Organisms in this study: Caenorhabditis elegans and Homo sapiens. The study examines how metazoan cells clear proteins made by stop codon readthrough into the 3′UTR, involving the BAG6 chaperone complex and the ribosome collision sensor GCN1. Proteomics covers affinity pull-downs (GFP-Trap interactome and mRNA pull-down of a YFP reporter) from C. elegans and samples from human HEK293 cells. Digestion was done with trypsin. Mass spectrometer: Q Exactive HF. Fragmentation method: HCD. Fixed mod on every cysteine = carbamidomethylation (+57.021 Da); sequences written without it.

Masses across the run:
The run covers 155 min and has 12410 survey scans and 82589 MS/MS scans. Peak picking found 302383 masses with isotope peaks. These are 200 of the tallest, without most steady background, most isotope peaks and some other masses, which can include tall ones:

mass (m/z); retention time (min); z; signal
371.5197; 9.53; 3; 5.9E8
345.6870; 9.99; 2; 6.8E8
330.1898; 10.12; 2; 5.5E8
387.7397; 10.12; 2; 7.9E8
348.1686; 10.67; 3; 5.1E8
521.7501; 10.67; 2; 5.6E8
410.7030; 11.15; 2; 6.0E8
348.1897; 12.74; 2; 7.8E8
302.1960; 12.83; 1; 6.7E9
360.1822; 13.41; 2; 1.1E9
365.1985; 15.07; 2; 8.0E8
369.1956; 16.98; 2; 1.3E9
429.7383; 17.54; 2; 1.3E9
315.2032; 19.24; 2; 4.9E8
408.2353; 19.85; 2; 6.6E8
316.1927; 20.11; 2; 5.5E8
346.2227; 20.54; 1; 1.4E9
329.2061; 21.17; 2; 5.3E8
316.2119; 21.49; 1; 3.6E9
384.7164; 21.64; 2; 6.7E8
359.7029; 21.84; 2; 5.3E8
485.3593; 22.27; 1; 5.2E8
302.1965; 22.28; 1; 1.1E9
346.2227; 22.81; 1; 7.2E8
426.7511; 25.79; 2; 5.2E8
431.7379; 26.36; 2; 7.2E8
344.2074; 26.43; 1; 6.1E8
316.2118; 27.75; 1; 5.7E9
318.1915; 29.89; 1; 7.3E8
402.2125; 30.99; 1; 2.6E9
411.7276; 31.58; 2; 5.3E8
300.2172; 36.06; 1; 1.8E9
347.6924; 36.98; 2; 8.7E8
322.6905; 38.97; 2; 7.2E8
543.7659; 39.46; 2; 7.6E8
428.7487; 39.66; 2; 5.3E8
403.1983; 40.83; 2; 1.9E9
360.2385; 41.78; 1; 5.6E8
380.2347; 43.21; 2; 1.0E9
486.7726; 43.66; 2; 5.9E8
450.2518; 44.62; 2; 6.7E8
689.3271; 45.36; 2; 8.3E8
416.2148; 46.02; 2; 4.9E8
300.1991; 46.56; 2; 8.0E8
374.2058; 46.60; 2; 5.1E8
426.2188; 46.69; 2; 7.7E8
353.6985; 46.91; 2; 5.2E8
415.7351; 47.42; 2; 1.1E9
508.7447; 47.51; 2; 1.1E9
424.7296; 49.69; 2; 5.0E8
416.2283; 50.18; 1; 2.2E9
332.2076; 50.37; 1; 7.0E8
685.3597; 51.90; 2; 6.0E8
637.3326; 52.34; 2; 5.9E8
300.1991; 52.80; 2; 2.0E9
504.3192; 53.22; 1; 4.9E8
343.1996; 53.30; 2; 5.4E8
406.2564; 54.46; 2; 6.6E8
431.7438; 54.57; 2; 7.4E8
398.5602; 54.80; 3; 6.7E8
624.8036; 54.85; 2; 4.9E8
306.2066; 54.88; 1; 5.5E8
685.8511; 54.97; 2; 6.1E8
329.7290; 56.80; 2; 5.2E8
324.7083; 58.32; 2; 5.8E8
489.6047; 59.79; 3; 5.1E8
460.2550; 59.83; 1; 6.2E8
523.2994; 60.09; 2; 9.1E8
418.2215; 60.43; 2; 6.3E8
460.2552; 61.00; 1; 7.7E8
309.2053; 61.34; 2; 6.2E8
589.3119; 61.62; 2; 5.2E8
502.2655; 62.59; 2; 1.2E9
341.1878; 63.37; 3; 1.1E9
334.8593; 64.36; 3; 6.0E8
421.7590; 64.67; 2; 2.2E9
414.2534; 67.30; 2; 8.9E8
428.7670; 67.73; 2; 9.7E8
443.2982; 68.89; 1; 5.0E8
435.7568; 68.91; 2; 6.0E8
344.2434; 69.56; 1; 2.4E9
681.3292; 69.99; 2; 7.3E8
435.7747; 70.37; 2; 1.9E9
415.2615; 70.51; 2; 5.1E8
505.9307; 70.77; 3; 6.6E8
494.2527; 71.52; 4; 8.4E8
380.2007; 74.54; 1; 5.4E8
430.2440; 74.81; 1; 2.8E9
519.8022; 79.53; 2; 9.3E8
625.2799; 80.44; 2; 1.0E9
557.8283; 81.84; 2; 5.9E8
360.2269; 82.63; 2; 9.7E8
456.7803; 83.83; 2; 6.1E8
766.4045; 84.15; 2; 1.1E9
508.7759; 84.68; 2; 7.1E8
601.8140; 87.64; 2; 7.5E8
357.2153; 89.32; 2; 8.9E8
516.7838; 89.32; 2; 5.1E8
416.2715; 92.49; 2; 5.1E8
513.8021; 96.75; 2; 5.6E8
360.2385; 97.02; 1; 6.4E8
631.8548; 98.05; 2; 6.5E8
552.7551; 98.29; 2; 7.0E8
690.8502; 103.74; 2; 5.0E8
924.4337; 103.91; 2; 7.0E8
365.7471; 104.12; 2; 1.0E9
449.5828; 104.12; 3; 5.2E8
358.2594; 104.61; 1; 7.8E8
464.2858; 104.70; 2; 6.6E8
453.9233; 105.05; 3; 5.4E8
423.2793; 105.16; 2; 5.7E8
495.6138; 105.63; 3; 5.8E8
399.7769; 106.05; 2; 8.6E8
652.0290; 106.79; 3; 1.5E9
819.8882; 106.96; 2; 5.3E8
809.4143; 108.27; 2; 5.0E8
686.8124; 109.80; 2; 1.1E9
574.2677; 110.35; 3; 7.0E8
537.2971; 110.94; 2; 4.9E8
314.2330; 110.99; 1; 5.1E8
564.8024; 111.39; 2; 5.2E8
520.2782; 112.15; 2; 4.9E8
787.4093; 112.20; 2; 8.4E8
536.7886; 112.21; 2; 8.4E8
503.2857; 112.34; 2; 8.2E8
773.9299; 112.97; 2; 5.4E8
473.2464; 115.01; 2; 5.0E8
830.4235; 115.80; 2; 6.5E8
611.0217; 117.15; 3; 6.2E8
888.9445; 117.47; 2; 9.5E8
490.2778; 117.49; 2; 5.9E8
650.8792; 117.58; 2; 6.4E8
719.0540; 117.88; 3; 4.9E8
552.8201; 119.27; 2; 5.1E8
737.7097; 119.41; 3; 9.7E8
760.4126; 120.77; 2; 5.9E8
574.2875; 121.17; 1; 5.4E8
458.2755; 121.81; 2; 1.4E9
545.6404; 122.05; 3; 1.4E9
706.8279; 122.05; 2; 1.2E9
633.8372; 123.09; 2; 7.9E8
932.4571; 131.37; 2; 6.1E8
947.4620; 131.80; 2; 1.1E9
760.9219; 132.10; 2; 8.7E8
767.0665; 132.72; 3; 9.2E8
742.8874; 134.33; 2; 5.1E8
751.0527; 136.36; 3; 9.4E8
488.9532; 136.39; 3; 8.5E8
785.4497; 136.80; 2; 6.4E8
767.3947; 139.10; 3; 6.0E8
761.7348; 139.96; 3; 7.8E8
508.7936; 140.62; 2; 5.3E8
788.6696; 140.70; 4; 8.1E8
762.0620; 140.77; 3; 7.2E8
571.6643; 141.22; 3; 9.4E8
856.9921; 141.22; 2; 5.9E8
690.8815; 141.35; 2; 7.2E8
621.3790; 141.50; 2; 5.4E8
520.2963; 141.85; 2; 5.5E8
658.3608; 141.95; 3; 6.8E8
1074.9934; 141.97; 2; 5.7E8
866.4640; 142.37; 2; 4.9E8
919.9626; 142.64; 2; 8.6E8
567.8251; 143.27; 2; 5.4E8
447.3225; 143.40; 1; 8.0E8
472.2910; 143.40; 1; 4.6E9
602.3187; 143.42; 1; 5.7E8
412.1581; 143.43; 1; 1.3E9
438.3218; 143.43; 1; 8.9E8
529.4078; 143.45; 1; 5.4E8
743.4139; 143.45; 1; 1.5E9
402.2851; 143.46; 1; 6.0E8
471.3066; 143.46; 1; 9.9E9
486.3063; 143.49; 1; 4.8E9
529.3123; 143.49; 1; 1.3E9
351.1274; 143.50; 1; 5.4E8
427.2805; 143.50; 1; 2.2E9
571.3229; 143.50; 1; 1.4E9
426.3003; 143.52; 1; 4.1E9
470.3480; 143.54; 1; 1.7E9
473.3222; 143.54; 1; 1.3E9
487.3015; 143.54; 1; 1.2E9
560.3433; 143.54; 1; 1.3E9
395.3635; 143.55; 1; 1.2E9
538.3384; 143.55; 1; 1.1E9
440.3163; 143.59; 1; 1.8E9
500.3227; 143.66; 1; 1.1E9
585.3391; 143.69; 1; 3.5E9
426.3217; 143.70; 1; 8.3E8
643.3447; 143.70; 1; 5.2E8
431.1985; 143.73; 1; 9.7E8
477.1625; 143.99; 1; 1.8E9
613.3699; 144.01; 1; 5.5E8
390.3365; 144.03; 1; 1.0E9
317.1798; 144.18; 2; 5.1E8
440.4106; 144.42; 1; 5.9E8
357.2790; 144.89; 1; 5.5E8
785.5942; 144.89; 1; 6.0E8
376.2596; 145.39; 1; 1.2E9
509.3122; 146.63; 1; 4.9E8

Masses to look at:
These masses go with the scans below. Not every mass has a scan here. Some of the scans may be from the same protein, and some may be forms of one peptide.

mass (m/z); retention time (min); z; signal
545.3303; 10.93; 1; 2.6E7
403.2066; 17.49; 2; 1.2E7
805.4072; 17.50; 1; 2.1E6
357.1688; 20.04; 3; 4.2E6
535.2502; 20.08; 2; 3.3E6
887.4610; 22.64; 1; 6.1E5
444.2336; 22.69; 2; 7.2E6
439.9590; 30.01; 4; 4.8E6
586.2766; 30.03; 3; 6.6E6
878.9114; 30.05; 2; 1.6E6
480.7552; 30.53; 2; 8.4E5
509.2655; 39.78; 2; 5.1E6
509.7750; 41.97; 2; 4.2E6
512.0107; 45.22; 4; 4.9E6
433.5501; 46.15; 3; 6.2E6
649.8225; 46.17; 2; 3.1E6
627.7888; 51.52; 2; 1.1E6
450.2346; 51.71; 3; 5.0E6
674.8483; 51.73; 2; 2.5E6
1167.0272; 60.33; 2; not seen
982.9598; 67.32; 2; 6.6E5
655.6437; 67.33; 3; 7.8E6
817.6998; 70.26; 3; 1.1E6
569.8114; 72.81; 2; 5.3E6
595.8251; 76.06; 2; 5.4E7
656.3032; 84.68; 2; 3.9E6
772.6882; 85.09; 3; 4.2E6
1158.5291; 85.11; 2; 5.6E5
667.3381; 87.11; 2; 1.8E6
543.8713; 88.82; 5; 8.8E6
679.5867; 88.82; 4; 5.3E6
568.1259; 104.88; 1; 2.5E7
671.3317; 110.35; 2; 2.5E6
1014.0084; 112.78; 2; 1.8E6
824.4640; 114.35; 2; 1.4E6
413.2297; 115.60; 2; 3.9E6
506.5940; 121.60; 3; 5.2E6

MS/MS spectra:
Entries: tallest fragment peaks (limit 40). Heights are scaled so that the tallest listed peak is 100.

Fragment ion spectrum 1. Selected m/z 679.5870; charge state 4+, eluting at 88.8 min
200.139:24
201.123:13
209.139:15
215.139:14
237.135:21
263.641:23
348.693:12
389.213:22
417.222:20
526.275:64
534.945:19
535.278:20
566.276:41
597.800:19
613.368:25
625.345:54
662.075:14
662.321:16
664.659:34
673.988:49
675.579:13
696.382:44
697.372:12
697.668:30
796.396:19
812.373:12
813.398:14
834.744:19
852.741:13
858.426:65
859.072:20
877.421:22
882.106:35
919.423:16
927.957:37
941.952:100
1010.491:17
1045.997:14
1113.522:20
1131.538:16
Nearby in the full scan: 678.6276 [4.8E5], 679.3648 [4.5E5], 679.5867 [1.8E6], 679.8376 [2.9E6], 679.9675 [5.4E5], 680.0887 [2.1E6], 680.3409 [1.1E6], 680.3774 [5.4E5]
Likeliest peptide: AAADADRLAEEVRQEQEHAVHVDR (confidence 99%)
Fragment matches: 209.139 is int. VH-CO, 237.135 is int. VH, 263.641 is y4++, 348.693 is y6++, 389.213 is y3, 417.222 is y7++, 526.275 is y4, 534.945 is y13+++, 535.278 is y13+++ 13C, 597.800 is b12-H2O++, 625.345 is y5, 673.988 is b18+++, 696.382 is y6, 697.668 is b19+++, 796.396 is y20+++, 813.398 is b15++, 834.744 is y21+++, 858.426 is y22+++, 877.421 is b16++, 882.106 is y23+++, 941.952 is b17++, 1010.491 is b18++, 1045.997 is b19++, 1113.522 is b11

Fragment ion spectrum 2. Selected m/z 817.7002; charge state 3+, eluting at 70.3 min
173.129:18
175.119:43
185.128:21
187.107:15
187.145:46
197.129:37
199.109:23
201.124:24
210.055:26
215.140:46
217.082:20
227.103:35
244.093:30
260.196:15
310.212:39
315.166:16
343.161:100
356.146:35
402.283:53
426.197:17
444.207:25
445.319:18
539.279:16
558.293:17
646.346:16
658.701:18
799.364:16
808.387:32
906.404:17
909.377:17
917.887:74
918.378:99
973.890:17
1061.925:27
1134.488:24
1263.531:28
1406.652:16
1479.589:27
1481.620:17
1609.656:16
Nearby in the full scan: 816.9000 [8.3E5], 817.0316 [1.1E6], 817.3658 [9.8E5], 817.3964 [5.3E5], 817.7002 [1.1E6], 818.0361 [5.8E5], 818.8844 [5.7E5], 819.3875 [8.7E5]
Likeliest peptide: LTLASEPEESEEEEDDEDVRK with an M+2 precursor (confidence 90%)
Fragment matches: 187.145 is a2, 197.129 is b2-H2O, 215.140 is b2, 310.212 is b3-H2O, 315.166 is y5-NH3++, 356.146 is int. EPE, 402.283 is y3, 646.346 is y5, 909.377 is y15-NH3++, 917.887 is y15++, 973.890 is y16-NH3++, 1134.488 is y9, 1263.531 is y10, 1479.589 is y12

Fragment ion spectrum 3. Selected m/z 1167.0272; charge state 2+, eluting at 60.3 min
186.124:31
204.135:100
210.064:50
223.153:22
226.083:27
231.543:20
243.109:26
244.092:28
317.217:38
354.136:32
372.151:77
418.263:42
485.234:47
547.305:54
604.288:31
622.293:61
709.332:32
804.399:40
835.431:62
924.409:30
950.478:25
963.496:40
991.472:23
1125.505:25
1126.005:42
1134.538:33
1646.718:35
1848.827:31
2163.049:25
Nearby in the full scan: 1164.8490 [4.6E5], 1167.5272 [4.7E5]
Likeliest peptide: ENQIHSLQDEM[Oxidation]NSQDETIGK with an M+1 precursor (confidence 99%)
Fragment matches: 186.124 is y2-H2O, 204.135 is y2, 226.083 is b2-H2O, 243.109 is int. NQ, 244.092 is b2, 317.217 is y3, 354.136 is b3-H2O, 372.151 is b3, 418.263 is y4, 485.234 is b4, 547.305 is y5, 604.288 is b5-H2O, 622.293 is b5, 709.332 is b6, 804.399 is b7-H2O, 924.409 is y16++, 950.478 is b8, 991.472 is y9

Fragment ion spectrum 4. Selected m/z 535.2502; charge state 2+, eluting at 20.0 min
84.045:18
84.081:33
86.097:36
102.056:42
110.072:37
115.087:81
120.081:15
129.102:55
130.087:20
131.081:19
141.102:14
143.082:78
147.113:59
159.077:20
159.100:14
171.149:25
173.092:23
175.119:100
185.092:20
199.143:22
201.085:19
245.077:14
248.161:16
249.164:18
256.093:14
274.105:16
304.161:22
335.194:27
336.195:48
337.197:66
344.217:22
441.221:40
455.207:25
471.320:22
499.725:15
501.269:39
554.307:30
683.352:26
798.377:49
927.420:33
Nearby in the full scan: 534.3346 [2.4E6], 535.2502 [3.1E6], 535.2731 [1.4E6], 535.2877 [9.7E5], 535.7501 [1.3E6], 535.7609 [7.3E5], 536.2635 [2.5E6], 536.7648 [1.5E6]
Likeliest peptide: AAEDELHER (confidence 99%)
Fragment matches: 84.045 is imm E-H2O, 86.097 is imm L/I, 102.056 is imm E, 110.072 is imm H, 115.087 is a2, 143.082 is b2, 173.092 is int. AE-CO, 175.119 is y1, 201.085 is int. AE, 245.077 is int. ED, 304.161 is y2, 441.221 is y3, 455.207 is y7-H2O++, 499.725 is y8++, 554.307 is y4, 683.352 is y5, 798.377 is y6, 927.420 is y7

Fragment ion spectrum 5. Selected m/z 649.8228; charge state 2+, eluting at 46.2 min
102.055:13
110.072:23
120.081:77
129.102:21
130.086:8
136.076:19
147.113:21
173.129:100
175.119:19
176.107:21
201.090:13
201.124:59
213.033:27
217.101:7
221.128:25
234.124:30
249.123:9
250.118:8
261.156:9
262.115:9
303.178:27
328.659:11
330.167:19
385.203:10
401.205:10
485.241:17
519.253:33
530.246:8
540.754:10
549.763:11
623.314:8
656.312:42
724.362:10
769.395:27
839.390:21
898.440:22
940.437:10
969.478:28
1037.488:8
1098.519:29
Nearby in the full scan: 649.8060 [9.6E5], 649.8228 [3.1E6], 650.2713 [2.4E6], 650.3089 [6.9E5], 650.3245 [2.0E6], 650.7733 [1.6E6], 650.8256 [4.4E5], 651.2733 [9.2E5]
Likeliest peptide: SLEAELHSEQR (confidence 99%)
Fragment matches: 102.055 is imm E, 110.072 is imm H, 173.129 is a2, 175.119 is y1, 201.124 is b2, 303.178 is y2, 328.659 is y5++, 330.167 is b3, 385.203 is y6++, 401.205 is b4, 485.241 is y8++, 519.253 is y4, 530.246 is b5, 540.754 is y9-H2O++, 549.763 is y9++, 656.312 is y5, 769.395 is y6, 898.440 is y7, 969.478 is y8, 1098.519 is y9

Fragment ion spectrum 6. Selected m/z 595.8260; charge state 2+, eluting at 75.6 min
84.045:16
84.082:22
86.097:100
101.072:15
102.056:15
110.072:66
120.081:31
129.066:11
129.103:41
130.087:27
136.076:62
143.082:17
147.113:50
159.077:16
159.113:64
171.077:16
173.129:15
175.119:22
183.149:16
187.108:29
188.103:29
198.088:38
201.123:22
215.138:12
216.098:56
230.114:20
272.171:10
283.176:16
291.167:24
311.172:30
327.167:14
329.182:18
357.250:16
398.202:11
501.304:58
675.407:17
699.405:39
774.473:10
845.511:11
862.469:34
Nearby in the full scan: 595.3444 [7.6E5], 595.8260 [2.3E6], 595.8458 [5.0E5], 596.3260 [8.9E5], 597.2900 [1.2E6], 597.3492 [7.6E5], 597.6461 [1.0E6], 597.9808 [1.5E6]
Likeliest peptide: NTIYPTPISGK (confidence 99%)
Fragment matches: 84.082 is imm K-NH3, 86.097 is imm L/I, 129.103 is y1-H2O, 130.087 is y1-NH3, 136.076 is imm Y, 147.113 is y1, 173.129 is int. IS-CO, 187.108 is y2-NH3, 188.103 is a2, 198.088 is b2-H2O, 201.123 is int. IS, 215.138 is int. TI, 216.098 is b2, 291.167 is y3, 311.172 is b3-H2O, 329.182 is b3, 501.304 is y5, 699.405 is y7, 862.469 is y8

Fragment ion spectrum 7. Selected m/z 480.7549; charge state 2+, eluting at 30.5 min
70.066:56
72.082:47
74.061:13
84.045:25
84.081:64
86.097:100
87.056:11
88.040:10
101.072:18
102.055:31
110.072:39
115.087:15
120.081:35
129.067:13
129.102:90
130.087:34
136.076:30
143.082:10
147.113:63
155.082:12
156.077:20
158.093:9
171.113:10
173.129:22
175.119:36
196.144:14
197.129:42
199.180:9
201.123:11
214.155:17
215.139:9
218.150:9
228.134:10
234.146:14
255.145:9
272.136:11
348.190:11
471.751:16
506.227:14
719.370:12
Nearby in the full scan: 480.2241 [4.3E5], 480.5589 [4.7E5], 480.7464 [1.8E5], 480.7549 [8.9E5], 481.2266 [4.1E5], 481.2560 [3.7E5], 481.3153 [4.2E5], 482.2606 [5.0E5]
Likeliest peptide: QIEELNSK (confidence 95%)
Fragment matches: 84.045 is imm E-H2O, 84.081 is imm K-NH3, 86.097 is imm L/I, 87.056 is imm N, 101.072 is a1, 102.055 is imm E, 129.102 is y1-H2O, 130.087 is y1-NH3, 147.113 is y1, 214.155 is a2, 234.146 is y2, 348.190 is y3, 471.751 is p-H2O++, 719.370 is y6

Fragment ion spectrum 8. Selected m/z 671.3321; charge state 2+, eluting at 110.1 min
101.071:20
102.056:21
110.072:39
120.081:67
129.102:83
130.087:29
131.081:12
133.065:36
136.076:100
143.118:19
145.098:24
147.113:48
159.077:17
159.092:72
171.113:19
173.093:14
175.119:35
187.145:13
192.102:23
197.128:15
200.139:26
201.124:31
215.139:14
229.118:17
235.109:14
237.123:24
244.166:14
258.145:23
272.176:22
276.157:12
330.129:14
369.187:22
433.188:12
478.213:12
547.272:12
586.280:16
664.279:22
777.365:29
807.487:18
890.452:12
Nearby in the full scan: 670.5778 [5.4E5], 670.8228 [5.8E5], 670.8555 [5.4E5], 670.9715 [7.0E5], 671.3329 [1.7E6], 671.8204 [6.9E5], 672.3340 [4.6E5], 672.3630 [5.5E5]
Likeliest peptide: YTWILADSDEK with an M+1 precursor (confidence 85%)
Fragment matches: 102.056 is imm E, 129.102 is y1-H2O, 130.087 is y1-NH3, 136.076 is imm Y, 147.113 is y1, 159.092 is imm W, 237.123 is a2, 258.145 is y2-H2O, 276.157 is y2, 433.188 is b3-H2O, 478.213 is y4, 664.279 is y6, 777.365 is y7, 890.452 is y8

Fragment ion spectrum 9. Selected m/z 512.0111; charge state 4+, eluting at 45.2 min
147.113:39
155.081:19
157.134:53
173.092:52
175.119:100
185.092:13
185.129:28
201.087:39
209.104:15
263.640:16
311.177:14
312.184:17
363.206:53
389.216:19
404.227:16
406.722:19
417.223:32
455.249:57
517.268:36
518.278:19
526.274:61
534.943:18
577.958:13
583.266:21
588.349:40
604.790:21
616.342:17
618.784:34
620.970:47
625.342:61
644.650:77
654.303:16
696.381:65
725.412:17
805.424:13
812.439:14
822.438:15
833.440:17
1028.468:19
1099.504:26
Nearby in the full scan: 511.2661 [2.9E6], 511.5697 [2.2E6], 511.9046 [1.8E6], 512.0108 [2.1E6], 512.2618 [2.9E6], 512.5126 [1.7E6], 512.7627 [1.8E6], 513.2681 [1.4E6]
Against scan 1, this peptide measures about 670.30 Da lighter. Recurring here: that scan's y3, y4, y4++, y5, y6, y7++ and y13+++.
Likeliest peptide: LAEEVRQEQEHAVHVDR (confidence 99%)
Fragment matches: 157.134 is a2, 173.092 is int. AE-CO, 175.119 is y1, 185.129 is b2, 201.087 is int. AE, 209.104 is int. HA, 263.640 is y4++, 389.216 is y3, 417.223 is y7++, 526.274 is y4, 534.943 is y13+++, 577.958 is y14+++, 620.970 is y15+++, 625.342 is y5, 644.650 is y16+++, 696.381 is y6, 833.440 is y7

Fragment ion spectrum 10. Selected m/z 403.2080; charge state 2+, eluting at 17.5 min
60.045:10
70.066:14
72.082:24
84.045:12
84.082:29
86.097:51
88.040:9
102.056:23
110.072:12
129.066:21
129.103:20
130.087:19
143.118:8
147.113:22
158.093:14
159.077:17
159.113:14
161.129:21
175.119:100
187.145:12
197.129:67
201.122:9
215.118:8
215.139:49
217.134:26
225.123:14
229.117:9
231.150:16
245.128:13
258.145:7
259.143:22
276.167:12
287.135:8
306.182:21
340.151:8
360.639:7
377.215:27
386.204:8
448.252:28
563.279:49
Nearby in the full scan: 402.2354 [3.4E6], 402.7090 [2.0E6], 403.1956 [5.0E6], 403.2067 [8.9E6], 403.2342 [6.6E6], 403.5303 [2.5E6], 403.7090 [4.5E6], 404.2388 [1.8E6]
Likeliest peptide: EIDATTR (confidence 99%)
Fragment matches: 84.045 is imm E-H2O, 86.097 is imm L/I, 88.040 is imm D, 102.056 is a1, 158.093 is y1-NH3, 175.119 is y1, 201.122 is int. ID-CO, 215.139 is a2, 225.123 is b2-H2O, 229.117 is int. ID, 259.143 is y2-NH3, 276.167 is y2, 340.151 is b3-H2O, 377.215 is y3, 448.252 is y4, 563.279 is y5

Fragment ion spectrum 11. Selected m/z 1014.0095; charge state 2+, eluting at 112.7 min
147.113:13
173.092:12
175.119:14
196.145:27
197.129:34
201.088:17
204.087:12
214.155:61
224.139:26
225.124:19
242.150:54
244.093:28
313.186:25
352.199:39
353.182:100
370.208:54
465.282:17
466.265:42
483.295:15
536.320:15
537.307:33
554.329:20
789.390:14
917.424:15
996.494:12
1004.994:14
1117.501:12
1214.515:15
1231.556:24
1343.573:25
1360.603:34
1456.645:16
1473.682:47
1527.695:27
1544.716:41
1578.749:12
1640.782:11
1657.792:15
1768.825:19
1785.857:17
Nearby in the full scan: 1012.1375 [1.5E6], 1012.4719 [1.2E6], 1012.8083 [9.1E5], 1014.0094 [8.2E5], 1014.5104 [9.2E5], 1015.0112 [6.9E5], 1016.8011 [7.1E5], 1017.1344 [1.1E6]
Likeliest peptide: QIQLALENAEERAEVAEN (confidence 90%)
Fragment matches: 173.092 is int. AE-CO, 201.088 is int. AE, 214.155 is a2, 224.139 is b2-H2O, 225.124 is b2-NH3, 242.150 is b2, 244.093 is y2-H2O, 313.186 is int. QLA, 352.199 is b3-H2O, 353.182 is b3-NH3, 370.208 is b3, 465.282 is b4-H2O, 466.265 is b4-NH3, 483.295 is b4, 536.320 is b5-H2O, 537.307 is b5-NH3, 554.329 is b5, 789.390 is b14-H2O++, 917.424 is y8, 1004.994 is p-H2O++, 1117.501 is y10, 1214.515 is y11-NH3, 1231.556 is y11, 1343.573 is y12-NH3, 1360.603 is y12, 1456.645 is y13-NH3, 1473.682 is y13, 1527.695 is y14-NH3, 1544.716 is y14, 1640.782 is y15-NH3, 1657.792 is y15, 1768.825 is y16-NH3, 1785.857 is y16

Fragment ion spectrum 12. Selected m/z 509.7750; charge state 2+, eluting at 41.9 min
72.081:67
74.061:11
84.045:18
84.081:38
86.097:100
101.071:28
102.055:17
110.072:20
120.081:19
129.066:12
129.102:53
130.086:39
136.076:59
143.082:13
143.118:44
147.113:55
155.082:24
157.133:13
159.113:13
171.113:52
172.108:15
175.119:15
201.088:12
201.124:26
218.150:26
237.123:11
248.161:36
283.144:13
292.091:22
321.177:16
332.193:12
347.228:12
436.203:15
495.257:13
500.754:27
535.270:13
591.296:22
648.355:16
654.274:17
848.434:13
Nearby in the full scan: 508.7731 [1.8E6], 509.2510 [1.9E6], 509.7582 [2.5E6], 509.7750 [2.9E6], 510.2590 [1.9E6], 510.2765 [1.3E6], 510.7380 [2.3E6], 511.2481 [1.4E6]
Likeliest peptide: VAAEIVDSSK (confidence 99%)
Fragment matches: 72.081 is imm V, 84.045 is imm E-H2O, 84.081 is imm K-NH3, 86.097 is imm L/I, 102.055 is imm E, 129.102 is y1-H2O, 130.086 is y1-NH3, 143.082 is int. AA, 143.118 is a2, 147.113 is y1, 171.113 is b2, 201.088 is int. AE, 321.177 is y3, 436.203 is y4, 535.270 is y5, 648.355 is y6, 848.434 is y8

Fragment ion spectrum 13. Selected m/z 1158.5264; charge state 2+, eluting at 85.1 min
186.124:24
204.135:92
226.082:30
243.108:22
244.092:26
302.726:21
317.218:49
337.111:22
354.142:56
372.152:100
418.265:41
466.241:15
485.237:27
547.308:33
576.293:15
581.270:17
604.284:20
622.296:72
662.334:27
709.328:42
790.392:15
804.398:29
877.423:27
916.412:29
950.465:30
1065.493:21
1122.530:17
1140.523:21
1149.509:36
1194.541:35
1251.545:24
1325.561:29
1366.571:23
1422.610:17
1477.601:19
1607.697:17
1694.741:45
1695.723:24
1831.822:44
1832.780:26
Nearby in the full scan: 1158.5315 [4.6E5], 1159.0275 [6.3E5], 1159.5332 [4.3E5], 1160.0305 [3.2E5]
Likeliest peptide: ENQIHSLQDEMNSQDETIGK (confidence 99%)
Fragment matches: 186.124 is y2-H2O, 204.135 is y2, 226.082 is b2-H2O, 243.108 is int. NQ, 244.092 is b2, 317.218 is y3, 354.142 is b3-H2O, 372.152 is b3, 418.265 is y4, 466.241 is int. QIHS, 485.237 is b4, 547.308 is y5, 604.284 is b5-H2O, 622.296 is b5, 662.334 is y6, 709.328 is b6, 790.392 is y7, 804.398 is b7-H2O, 877.423 is y8, 916.412 is y16++, 950.465 is b8, 1065.493 is b9, 1122.530 is y10, 1149.509 is p-H2O++, 1194.541 is b10, 1251.545 is y11, 1325.561 is b11, 1366.571 is y12, 1422.610 is b12-NH3, 1477.601 is y13-NH3, 1607.697 is y14, 1694.741 is y15, 1831.822 is y16

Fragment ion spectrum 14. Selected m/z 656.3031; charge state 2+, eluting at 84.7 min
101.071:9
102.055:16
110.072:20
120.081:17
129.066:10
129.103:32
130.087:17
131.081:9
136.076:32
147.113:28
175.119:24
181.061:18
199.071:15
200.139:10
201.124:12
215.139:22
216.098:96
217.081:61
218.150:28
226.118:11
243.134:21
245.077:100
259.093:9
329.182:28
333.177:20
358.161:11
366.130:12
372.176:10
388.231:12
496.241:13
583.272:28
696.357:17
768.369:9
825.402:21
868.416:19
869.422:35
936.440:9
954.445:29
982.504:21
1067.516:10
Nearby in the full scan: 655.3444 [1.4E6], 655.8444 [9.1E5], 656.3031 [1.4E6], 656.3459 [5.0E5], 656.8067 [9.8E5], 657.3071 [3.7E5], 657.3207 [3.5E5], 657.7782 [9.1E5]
Likeliest peptide: DEIEELSYDAK (confidence 99%)
Fragment matches: 102.055 is imm E, 129.103 is y1-H2O, 130.087 is y1-NH3, 136.076 is imm Y, 147.113 is y1, 200.139 is y2-H2O, 201.124 is y2-NH3, 215.139 is int. EI-CO, 217.081 is a2, 218.150 is y2, 243.134 is int. EI, 245.077 is b2, 259.093 is int. EE, 333.177 is y3, 358.161 is b3, 366.130 is int. SYD, 372.176 is int. EIE, 496.241 is y4, 583.272 is y5, 696.357 is y6, 825.402 is y7, 936.440 is y8-H2O, 954.445 is y8, 1067.516 is y9

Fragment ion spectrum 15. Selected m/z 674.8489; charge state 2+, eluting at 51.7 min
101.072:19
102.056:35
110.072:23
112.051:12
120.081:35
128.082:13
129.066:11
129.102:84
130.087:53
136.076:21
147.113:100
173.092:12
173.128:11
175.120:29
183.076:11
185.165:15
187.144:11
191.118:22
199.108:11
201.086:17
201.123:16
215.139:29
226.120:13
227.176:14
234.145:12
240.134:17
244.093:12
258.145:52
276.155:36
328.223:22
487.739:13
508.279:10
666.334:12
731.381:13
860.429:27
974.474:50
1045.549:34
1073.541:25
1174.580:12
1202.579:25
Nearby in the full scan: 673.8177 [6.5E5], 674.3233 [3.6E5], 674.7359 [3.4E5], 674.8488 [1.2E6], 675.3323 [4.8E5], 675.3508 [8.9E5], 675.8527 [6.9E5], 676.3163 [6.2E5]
Likeliest peptide: AFDRLQENVEK (confidence 99%)
Fragment matches: 101.072 is imm Q, 102.056 is imm E, 120.081 is imm F, 129.102 is y1-H2O, 130.087 is y1-NH3, 147.113 is y1, 191.118 is a2, 244.093 is int. EN, 258.145 is y2-H2O, 276.155 is y2, 487.739 is b8++, 508.279 is y8++, 666.334 is p-NH3++, 731.381 is b6, 860.429 is b7, 974.474 is b8, 1045.549 is a9, 1073.541 is b9, 1174.580 is a10, 1202.579 is b10

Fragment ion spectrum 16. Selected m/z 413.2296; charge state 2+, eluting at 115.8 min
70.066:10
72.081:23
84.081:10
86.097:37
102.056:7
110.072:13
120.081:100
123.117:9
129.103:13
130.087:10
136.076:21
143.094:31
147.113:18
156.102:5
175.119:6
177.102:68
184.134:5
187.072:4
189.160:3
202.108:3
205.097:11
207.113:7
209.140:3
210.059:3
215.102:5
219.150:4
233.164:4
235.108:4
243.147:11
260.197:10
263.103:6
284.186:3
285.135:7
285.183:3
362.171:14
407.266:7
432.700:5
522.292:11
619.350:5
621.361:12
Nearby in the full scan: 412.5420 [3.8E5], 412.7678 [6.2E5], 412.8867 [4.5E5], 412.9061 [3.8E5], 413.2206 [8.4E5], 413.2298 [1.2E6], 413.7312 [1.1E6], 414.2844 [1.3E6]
Likeliest peptide: GFVDFIK (confidence 90%)
Fragment matches: 72.081 is imm V, 84.081 is imm K-NH3, 86.097 is imm L/I, 120.081 is imm F, 129.103 is y1-H2O, 130.087 is y1-NH3, 147.113 is y1, 177.102 is a2, 205.097 is b2, 215.102 is int. VD, 235.108 is int. DF-CO, 260.197 is y2, 263.103 is int. DF, 362.171 is int. FVD, 407.266 is y3, 522.292 is y4, 621.361 is y5

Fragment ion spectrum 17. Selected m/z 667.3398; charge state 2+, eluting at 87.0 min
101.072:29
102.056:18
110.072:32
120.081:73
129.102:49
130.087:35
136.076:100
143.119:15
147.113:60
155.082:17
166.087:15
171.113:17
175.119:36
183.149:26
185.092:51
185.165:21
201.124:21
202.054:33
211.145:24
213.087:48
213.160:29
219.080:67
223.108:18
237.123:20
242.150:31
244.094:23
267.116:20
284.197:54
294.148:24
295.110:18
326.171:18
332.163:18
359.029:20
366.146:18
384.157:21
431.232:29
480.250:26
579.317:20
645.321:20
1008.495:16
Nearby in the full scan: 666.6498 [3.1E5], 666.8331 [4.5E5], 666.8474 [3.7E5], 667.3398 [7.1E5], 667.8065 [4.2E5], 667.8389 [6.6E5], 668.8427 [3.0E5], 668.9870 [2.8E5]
Likeliest peptide: DPLNDTVVSVM[Oxidation]K (confidence 99%)
Fragment matches: 129.102 is y1-H2O, 130.087 is y1-NH3, 147.113 is y1, 185.092 is a2, 213.087 is b2, 294.148 is y2, 326.171 is b3, 480.250 is y4, 579.317 is y5, 1008.495 is y9

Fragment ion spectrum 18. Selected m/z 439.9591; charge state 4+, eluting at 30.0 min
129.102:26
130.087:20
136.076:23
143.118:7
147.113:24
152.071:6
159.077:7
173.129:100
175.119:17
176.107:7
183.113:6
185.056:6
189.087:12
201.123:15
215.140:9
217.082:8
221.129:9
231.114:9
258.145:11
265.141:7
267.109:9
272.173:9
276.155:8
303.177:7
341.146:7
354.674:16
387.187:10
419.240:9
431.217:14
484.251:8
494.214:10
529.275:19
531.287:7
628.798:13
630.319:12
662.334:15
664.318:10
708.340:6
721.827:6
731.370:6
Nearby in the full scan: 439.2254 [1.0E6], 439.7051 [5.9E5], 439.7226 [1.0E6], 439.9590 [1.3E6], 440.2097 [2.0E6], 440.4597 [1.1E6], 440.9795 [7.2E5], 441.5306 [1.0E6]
Likeliest peptide: SLNDANDRLSEHEEK (confidence 90%)
Fragment matches: 129.102 is y1-H2O, 130.087 is y1-NH3, 147.113 is y1, 173.129 is a2, 183.113 is b2-H2O, 189.087 is int. SE-CO, 201.123 is b2, 217.082 is int. SE, 258.145 is y2-H2O, 267.109 is int. EH, 276.155 is y2, 387.187 is y3-H2O, 628.798 is y10++, 664.318 is y11++, 721.827 is y12++

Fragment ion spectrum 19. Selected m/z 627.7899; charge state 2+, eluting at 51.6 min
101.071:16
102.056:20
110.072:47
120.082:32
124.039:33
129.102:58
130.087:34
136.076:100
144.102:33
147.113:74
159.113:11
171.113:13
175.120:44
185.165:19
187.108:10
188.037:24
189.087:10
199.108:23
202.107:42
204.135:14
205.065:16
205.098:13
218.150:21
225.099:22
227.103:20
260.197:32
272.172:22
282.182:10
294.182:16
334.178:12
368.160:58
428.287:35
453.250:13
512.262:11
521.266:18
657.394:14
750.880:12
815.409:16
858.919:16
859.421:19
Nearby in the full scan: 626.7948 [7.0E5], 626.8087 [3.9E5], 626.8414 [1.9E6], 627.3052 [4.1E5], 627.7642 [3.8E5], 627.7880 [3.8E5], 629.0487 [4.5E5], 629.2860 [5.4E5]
Likeliest peptide: GM[Oxidation]DDYSAAPIAK (confidence 90%)
Fragment matches: 129.102 is y1-H2O, 130.087 is y1-NH3, 136.076 is imm Y, 147.113 is y1, 205.065 is b2, 218.150 is y2, 282.182 is int. API, 428.287 is y4, 657.394 is y7

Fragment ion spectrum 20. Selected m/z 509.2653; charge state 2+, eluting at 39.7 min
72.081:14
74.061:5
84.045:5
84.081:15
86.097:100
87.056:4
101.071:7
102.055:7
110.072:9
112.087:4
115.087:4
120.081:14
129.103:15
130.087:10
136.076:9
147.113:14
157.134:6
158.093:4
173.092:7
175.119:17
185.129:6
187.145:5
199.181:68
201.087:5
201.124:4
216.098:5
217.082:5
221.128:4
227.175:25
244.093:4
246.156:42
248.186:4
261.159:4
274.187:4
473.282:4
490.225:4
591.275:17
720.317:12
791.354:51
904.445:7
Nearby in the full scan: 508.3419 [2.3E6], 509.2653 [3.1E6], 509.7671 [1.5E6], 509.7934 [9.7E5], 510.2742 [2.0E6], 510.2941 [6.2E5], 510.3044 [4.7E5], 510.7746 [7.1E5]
Likeliest peptide: LLAETEDAR (confidence 99%)
Fragment matches: 74.061 is imm T, 84.045 is imm E-H2O, 86.097 is imm L/I, 102.055 is imm E, 112.087 is imm R-NH3, 157.134 is int. LA-CO, 158.093 is y1-NH3, 173.092 is int. AE-CO, 175.119 is y1, 185.129 is int. LA, 199.181 is a2, 201.087 is int. AE, 227.175 is b2, 246.156 is y2, 490.225 is y4, 591.275 is y5, 720.317 is y6, 791.354 is y7, 904.445 is y8

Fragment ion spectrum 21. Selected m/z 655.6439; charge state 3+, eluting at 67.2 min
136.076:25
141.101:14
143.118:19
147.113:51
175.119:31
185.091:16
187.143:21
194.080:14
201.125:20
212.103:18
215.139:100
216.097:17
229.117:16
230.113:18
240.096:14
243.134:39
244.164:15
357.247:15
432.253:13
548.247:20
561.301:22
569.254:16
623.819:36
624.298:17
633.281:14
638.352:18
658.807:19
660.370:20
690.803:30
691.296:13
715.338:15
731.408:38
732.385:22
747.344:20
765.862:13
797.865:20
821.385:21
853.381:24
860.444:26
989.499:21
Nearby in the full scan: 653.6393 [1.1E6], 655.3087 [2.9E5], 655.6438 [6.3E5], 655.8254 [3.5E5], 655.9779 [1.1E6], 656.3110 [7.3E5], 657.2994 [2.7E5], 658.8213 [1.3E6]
Likeliest peptide: LEQTLDEM[Oxidation]EEAVEREK (confidence 99%)
Fragment matches: 147.113 is y1, 201.125 is int. LD-CO, 212.103 is int. QT-H2O, 215.139 is a2, 229.117 is int. LD, 230.113 is int. QT, 243.134 is b2, 432.253 is y3, 561.301 is y4, 633.281 is y10++, 658.807 is y11-CH4SO++, 660.370 is y5, 690.803 is y11++, 731.408 is y6, 747.344 is y12++, 797.865 is y13++, 853.381 is y14-NH3++, 860.444 is y7, 989.499 is y8

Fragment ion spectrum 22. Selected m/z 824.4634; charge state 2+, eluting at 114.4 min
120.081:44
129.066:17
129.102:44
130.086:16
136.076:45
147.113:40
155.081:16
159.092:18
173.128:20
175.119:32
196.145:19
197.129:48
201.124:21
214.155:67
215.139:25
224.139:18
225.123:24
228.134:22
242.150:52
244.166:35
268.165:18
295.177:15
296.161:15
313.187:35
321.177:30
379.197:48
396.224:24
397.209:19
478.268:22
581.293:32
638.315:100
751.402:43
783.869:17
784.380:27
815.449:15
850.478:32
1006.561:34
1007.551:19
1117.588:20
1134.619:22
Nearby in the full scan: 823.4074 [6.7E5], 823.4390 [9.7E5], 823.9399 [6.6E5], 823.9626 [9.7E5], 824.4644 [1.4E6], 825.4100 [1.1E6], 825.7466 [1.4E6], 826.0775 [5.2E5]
Likeliest peptide: QLATVQGVVIGPYSSK with an M+1 precursor (confidence 99%)
Fragment matches: 129.102 is y1-H2O, 130.086 is y1-NH3, 136.076 is imm Y, 147.113 is y1, 155.081 is int. GP, 173.128 is int. TV-CO, 201.124 is int. TV, 214.155 is a2, 224.139 is b2-H2O, 225.123 is b2-NH3, 228.134 is int. VQ, 242.150 is b2, 268.165 is int. IGP, 295.177 is b3-H2O, 296.161 is b3-NH3, 313.187 is b3, 321.177 is y3, 396.224 is b4-H2O, 397.209 is b4-NH3, 581.293 is y5, 638.315 is y6, 751.402 is y7, 815.449 is p-NH3++, 1006.561 is y10, 1117.588 is y11-NH3, 1134.619 is y11

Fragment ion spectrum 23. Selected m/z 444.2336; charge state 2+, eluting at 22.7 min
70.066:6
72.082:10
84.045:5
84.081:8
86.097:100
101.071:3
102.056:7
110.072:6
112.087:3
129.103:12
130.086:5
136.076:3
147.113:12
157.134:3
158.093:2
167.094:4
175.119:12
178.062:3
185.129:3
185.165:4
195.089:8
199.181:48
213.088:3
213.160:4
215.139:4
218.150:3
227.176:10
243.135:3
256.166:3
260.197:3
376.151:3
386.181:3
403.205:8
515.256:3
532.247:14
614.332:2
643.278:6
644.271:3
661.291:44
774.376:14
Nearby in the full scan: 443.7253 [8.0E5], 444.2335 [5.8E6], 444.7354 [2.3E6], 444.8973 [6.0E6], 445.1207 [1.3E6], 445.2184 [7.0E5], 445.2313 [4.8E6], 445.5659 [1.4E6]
Likeliest peptide: LLEENNR (confidence 98%)
Fragment matches: 84.045 is imm E-H2O, 86.097 is imm L/I, 102.056 is imm E, 112.087 is imm R-NH3, 158.093 is y1-NH3, 175.119 is y1, 199.181 is a2, 215.139 is int. LE-CO, 227.176 is b2, 243.135 is int. LE, 386.181 is y3-NH3, 403.205 is y3, 532.247 is y4, 643.278 is y5-H2O, 661.291 is y5, 774.376 is y6

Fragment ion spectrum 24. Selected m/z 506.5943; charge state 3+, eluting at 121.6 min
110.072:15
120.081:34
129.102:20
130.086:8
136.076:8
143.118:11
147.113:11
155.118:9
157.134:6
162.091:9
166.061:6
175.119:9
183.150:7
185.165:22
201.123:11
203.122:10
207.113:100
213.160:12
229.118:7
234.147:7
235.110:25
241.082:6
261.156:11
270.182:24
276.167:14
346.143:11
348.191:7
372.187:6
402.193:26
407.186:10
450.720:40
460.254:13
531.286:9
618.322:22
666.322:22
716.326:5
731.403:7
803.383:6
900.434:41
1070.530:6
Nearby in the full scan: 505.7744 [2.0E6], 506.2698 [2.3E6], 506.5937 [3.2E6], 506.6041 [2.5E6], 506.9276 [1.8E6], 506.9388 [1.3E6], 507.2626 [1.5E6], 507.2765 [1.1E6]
Likeliest peptide: VMDLQEALSAAQNK (confidence 99%)
Fragment matches: 129.102 is y1-H2O, 130.086 is y1-NH3, 147.113 is y1, 203.122 is a2, 261.156 is y2, 346.143 is b3, 372.187 is y3-NH3, 460.254 is y4, 531.286 is y5, 618.322 is y6, 716.326 is b6, 731.403 is y7, 900.434 is b8

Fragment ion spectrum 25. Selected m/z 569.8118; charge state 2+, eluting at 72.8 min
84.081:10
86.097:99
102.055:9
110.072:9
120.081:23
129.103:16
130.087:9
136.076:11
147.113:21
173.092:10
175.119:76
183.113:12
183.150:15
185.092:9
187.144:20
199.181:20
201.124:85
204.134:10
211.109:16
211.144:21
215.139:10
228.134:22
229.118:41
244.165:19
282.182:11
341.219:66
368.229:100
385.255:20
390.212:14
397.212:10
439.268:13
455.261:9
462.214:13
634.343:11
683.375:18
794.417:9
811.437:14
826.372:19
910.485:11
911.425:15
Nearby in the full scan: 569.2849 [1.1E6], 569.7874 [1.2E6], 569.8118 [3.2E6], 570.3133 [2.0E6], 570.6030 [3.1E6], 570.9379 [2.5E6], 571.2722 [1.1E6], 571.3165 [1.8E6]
Likeliest peptide: DIVQEVNPPK (confidence 99%)
Fragment matches: 84.081 is imm K-NH3, 86.097 is imm L/I, 102.055 is imm E, 129.103 is y1-H2O, 130.087 is y1-NH3, 147.113 is y1, 201.124 is a2, 211.109 is b2-H2O, 228.134 is int. VQ, 229.118 is b2, 244.165 is y2, 341.219 is y3, 397.212 is y7-H2O++, 455.261 is y4, 683.375 is y6, 811.437 is y7

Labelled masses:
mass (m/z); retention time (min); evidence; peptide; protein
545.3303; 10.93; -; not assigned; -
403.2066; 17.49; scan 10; EIDATTR; myo-1
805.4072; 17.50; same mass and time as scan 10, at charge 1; EIDATTR; myo-1
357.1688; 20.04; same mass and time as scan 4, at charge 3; AAEDELHER; myo-1
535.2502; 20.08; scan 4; AAEDELHER; myo-1
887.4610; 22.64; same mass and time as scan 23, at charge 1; LLEENNR; myo-1 (or a close relative)
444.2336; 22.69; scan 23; LLEENNR; myo-1 (or a close relative)
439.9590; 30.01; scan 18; SLNDANDRLSEHEEK; myo-1
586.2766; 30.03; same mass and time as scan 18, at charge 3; SLNDANDRLSEHEEK; myo-1
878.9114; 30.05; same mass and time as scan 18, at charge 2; SLNDANDRLSEHEEK; myo-1
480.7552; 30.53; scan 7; QIEELNSK; tlk-1
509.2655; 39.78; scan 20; LLAETEDAR; myo-1
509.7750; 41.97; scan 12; VAAEIVDSSK; sid-1
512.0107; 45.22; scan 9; LAEEVRQEQEHAVHVDR; myo-1
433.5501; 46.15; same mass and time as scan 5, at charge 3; SLEAELHSEQR; myo-1
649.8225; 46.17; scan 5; SLEAELHSEQR; myo-1
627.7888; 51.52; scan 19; GM[Oxidation]DDYSAAPIAK; F15G9.1
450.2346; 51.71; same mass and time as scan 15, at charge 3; AFDRLQENVEK; myo-1
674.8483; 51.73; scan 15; AFDRLQENVEK; myo-1
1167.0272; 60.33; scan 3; ENQIHSLQDEM[Oxidation]NSQDETIGK with an M+1 precursor; myo-1
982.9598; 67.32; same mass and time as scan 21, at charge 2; LEQTLDEM[Oxidation]EEAVEREK; myo-1
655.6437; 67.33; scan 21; LEQTLDEM[Oxidation]EEAVEREK; myo-1
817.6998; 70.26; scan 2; LTLASEPEESEEEEDDEDVRK with an M+2 precursor; F15G9.1
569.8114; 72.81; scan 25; DIVQEVNPPK; myo-1
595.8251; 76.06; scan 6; NTIYPTPISGK; VWFA domain-containing protein (Q9N5F6)
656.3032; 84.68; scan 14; DEIEELSYDAK; F15G9.1
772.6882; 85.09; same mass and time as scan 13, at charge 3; ENQIHSLQDEMNSQDETIGK; myo-1
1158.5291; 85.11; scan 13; ENQIHSLQDEMNSQDETIGK; myo-1
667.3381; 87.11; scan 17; DPLNDTVVSVM[Oxidation]K; myo-1
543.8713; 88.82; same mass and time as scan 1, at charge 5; AAADADRLAEEVRQEQEHAVHVDR; myo-1
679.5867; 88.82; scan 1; AAADADRLAEEVRQEQEHAVHVDR; myo-1
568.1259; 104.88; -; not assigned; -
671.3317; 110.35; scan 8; YTWILADSDEK with an M+1 precursor; stha-3
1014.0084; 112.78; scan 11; QIQLALENAEERAEVAEN; myo-1
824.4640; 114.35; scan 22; QLATVQGVVIGPYSSK with an M+1 precursor; VWFA domain-containing protein (Q9N5F6)
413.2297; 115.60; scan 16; GFVDFIK; VWFA domain-containing protein (Q9N5F6)
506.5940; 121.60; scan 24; VMDLQEALSAAQNK; myo-1

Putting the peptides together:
- Scans 1, 3, 4, 5, 9, 10, 11, 13, 15, 17, 18, 20, 21, 23, 24 and 25: 15 peptides of Myosin-1 (myo-1, P02567). These scans cover residues 73-82, 599-610, 925-939, 979-998, 1005-1011, 1034-1049, 1325-1333, 1404-1417, 1428-1436, 1473-1479, 1765-1788, 1828-1838, 1867-1877 and 1905-1922 of its 1938 residues. 1 of the peptides could also come from a close relative.
- Scans 2, 14 and 19: 3 peptides of Uncharacterized protein F15G9.1 (F15G9.1, Q10033). These scans cover residues 74-96 and 137-157 of its 279 residues.
- Scans 6, 16 and 22: 3 peptides of VWFA domain-containing protein (CELE_R193.2, Q9N5F6). These scans cover residues 2-8, 789-804 and 1685-1695 of its 1897 residues.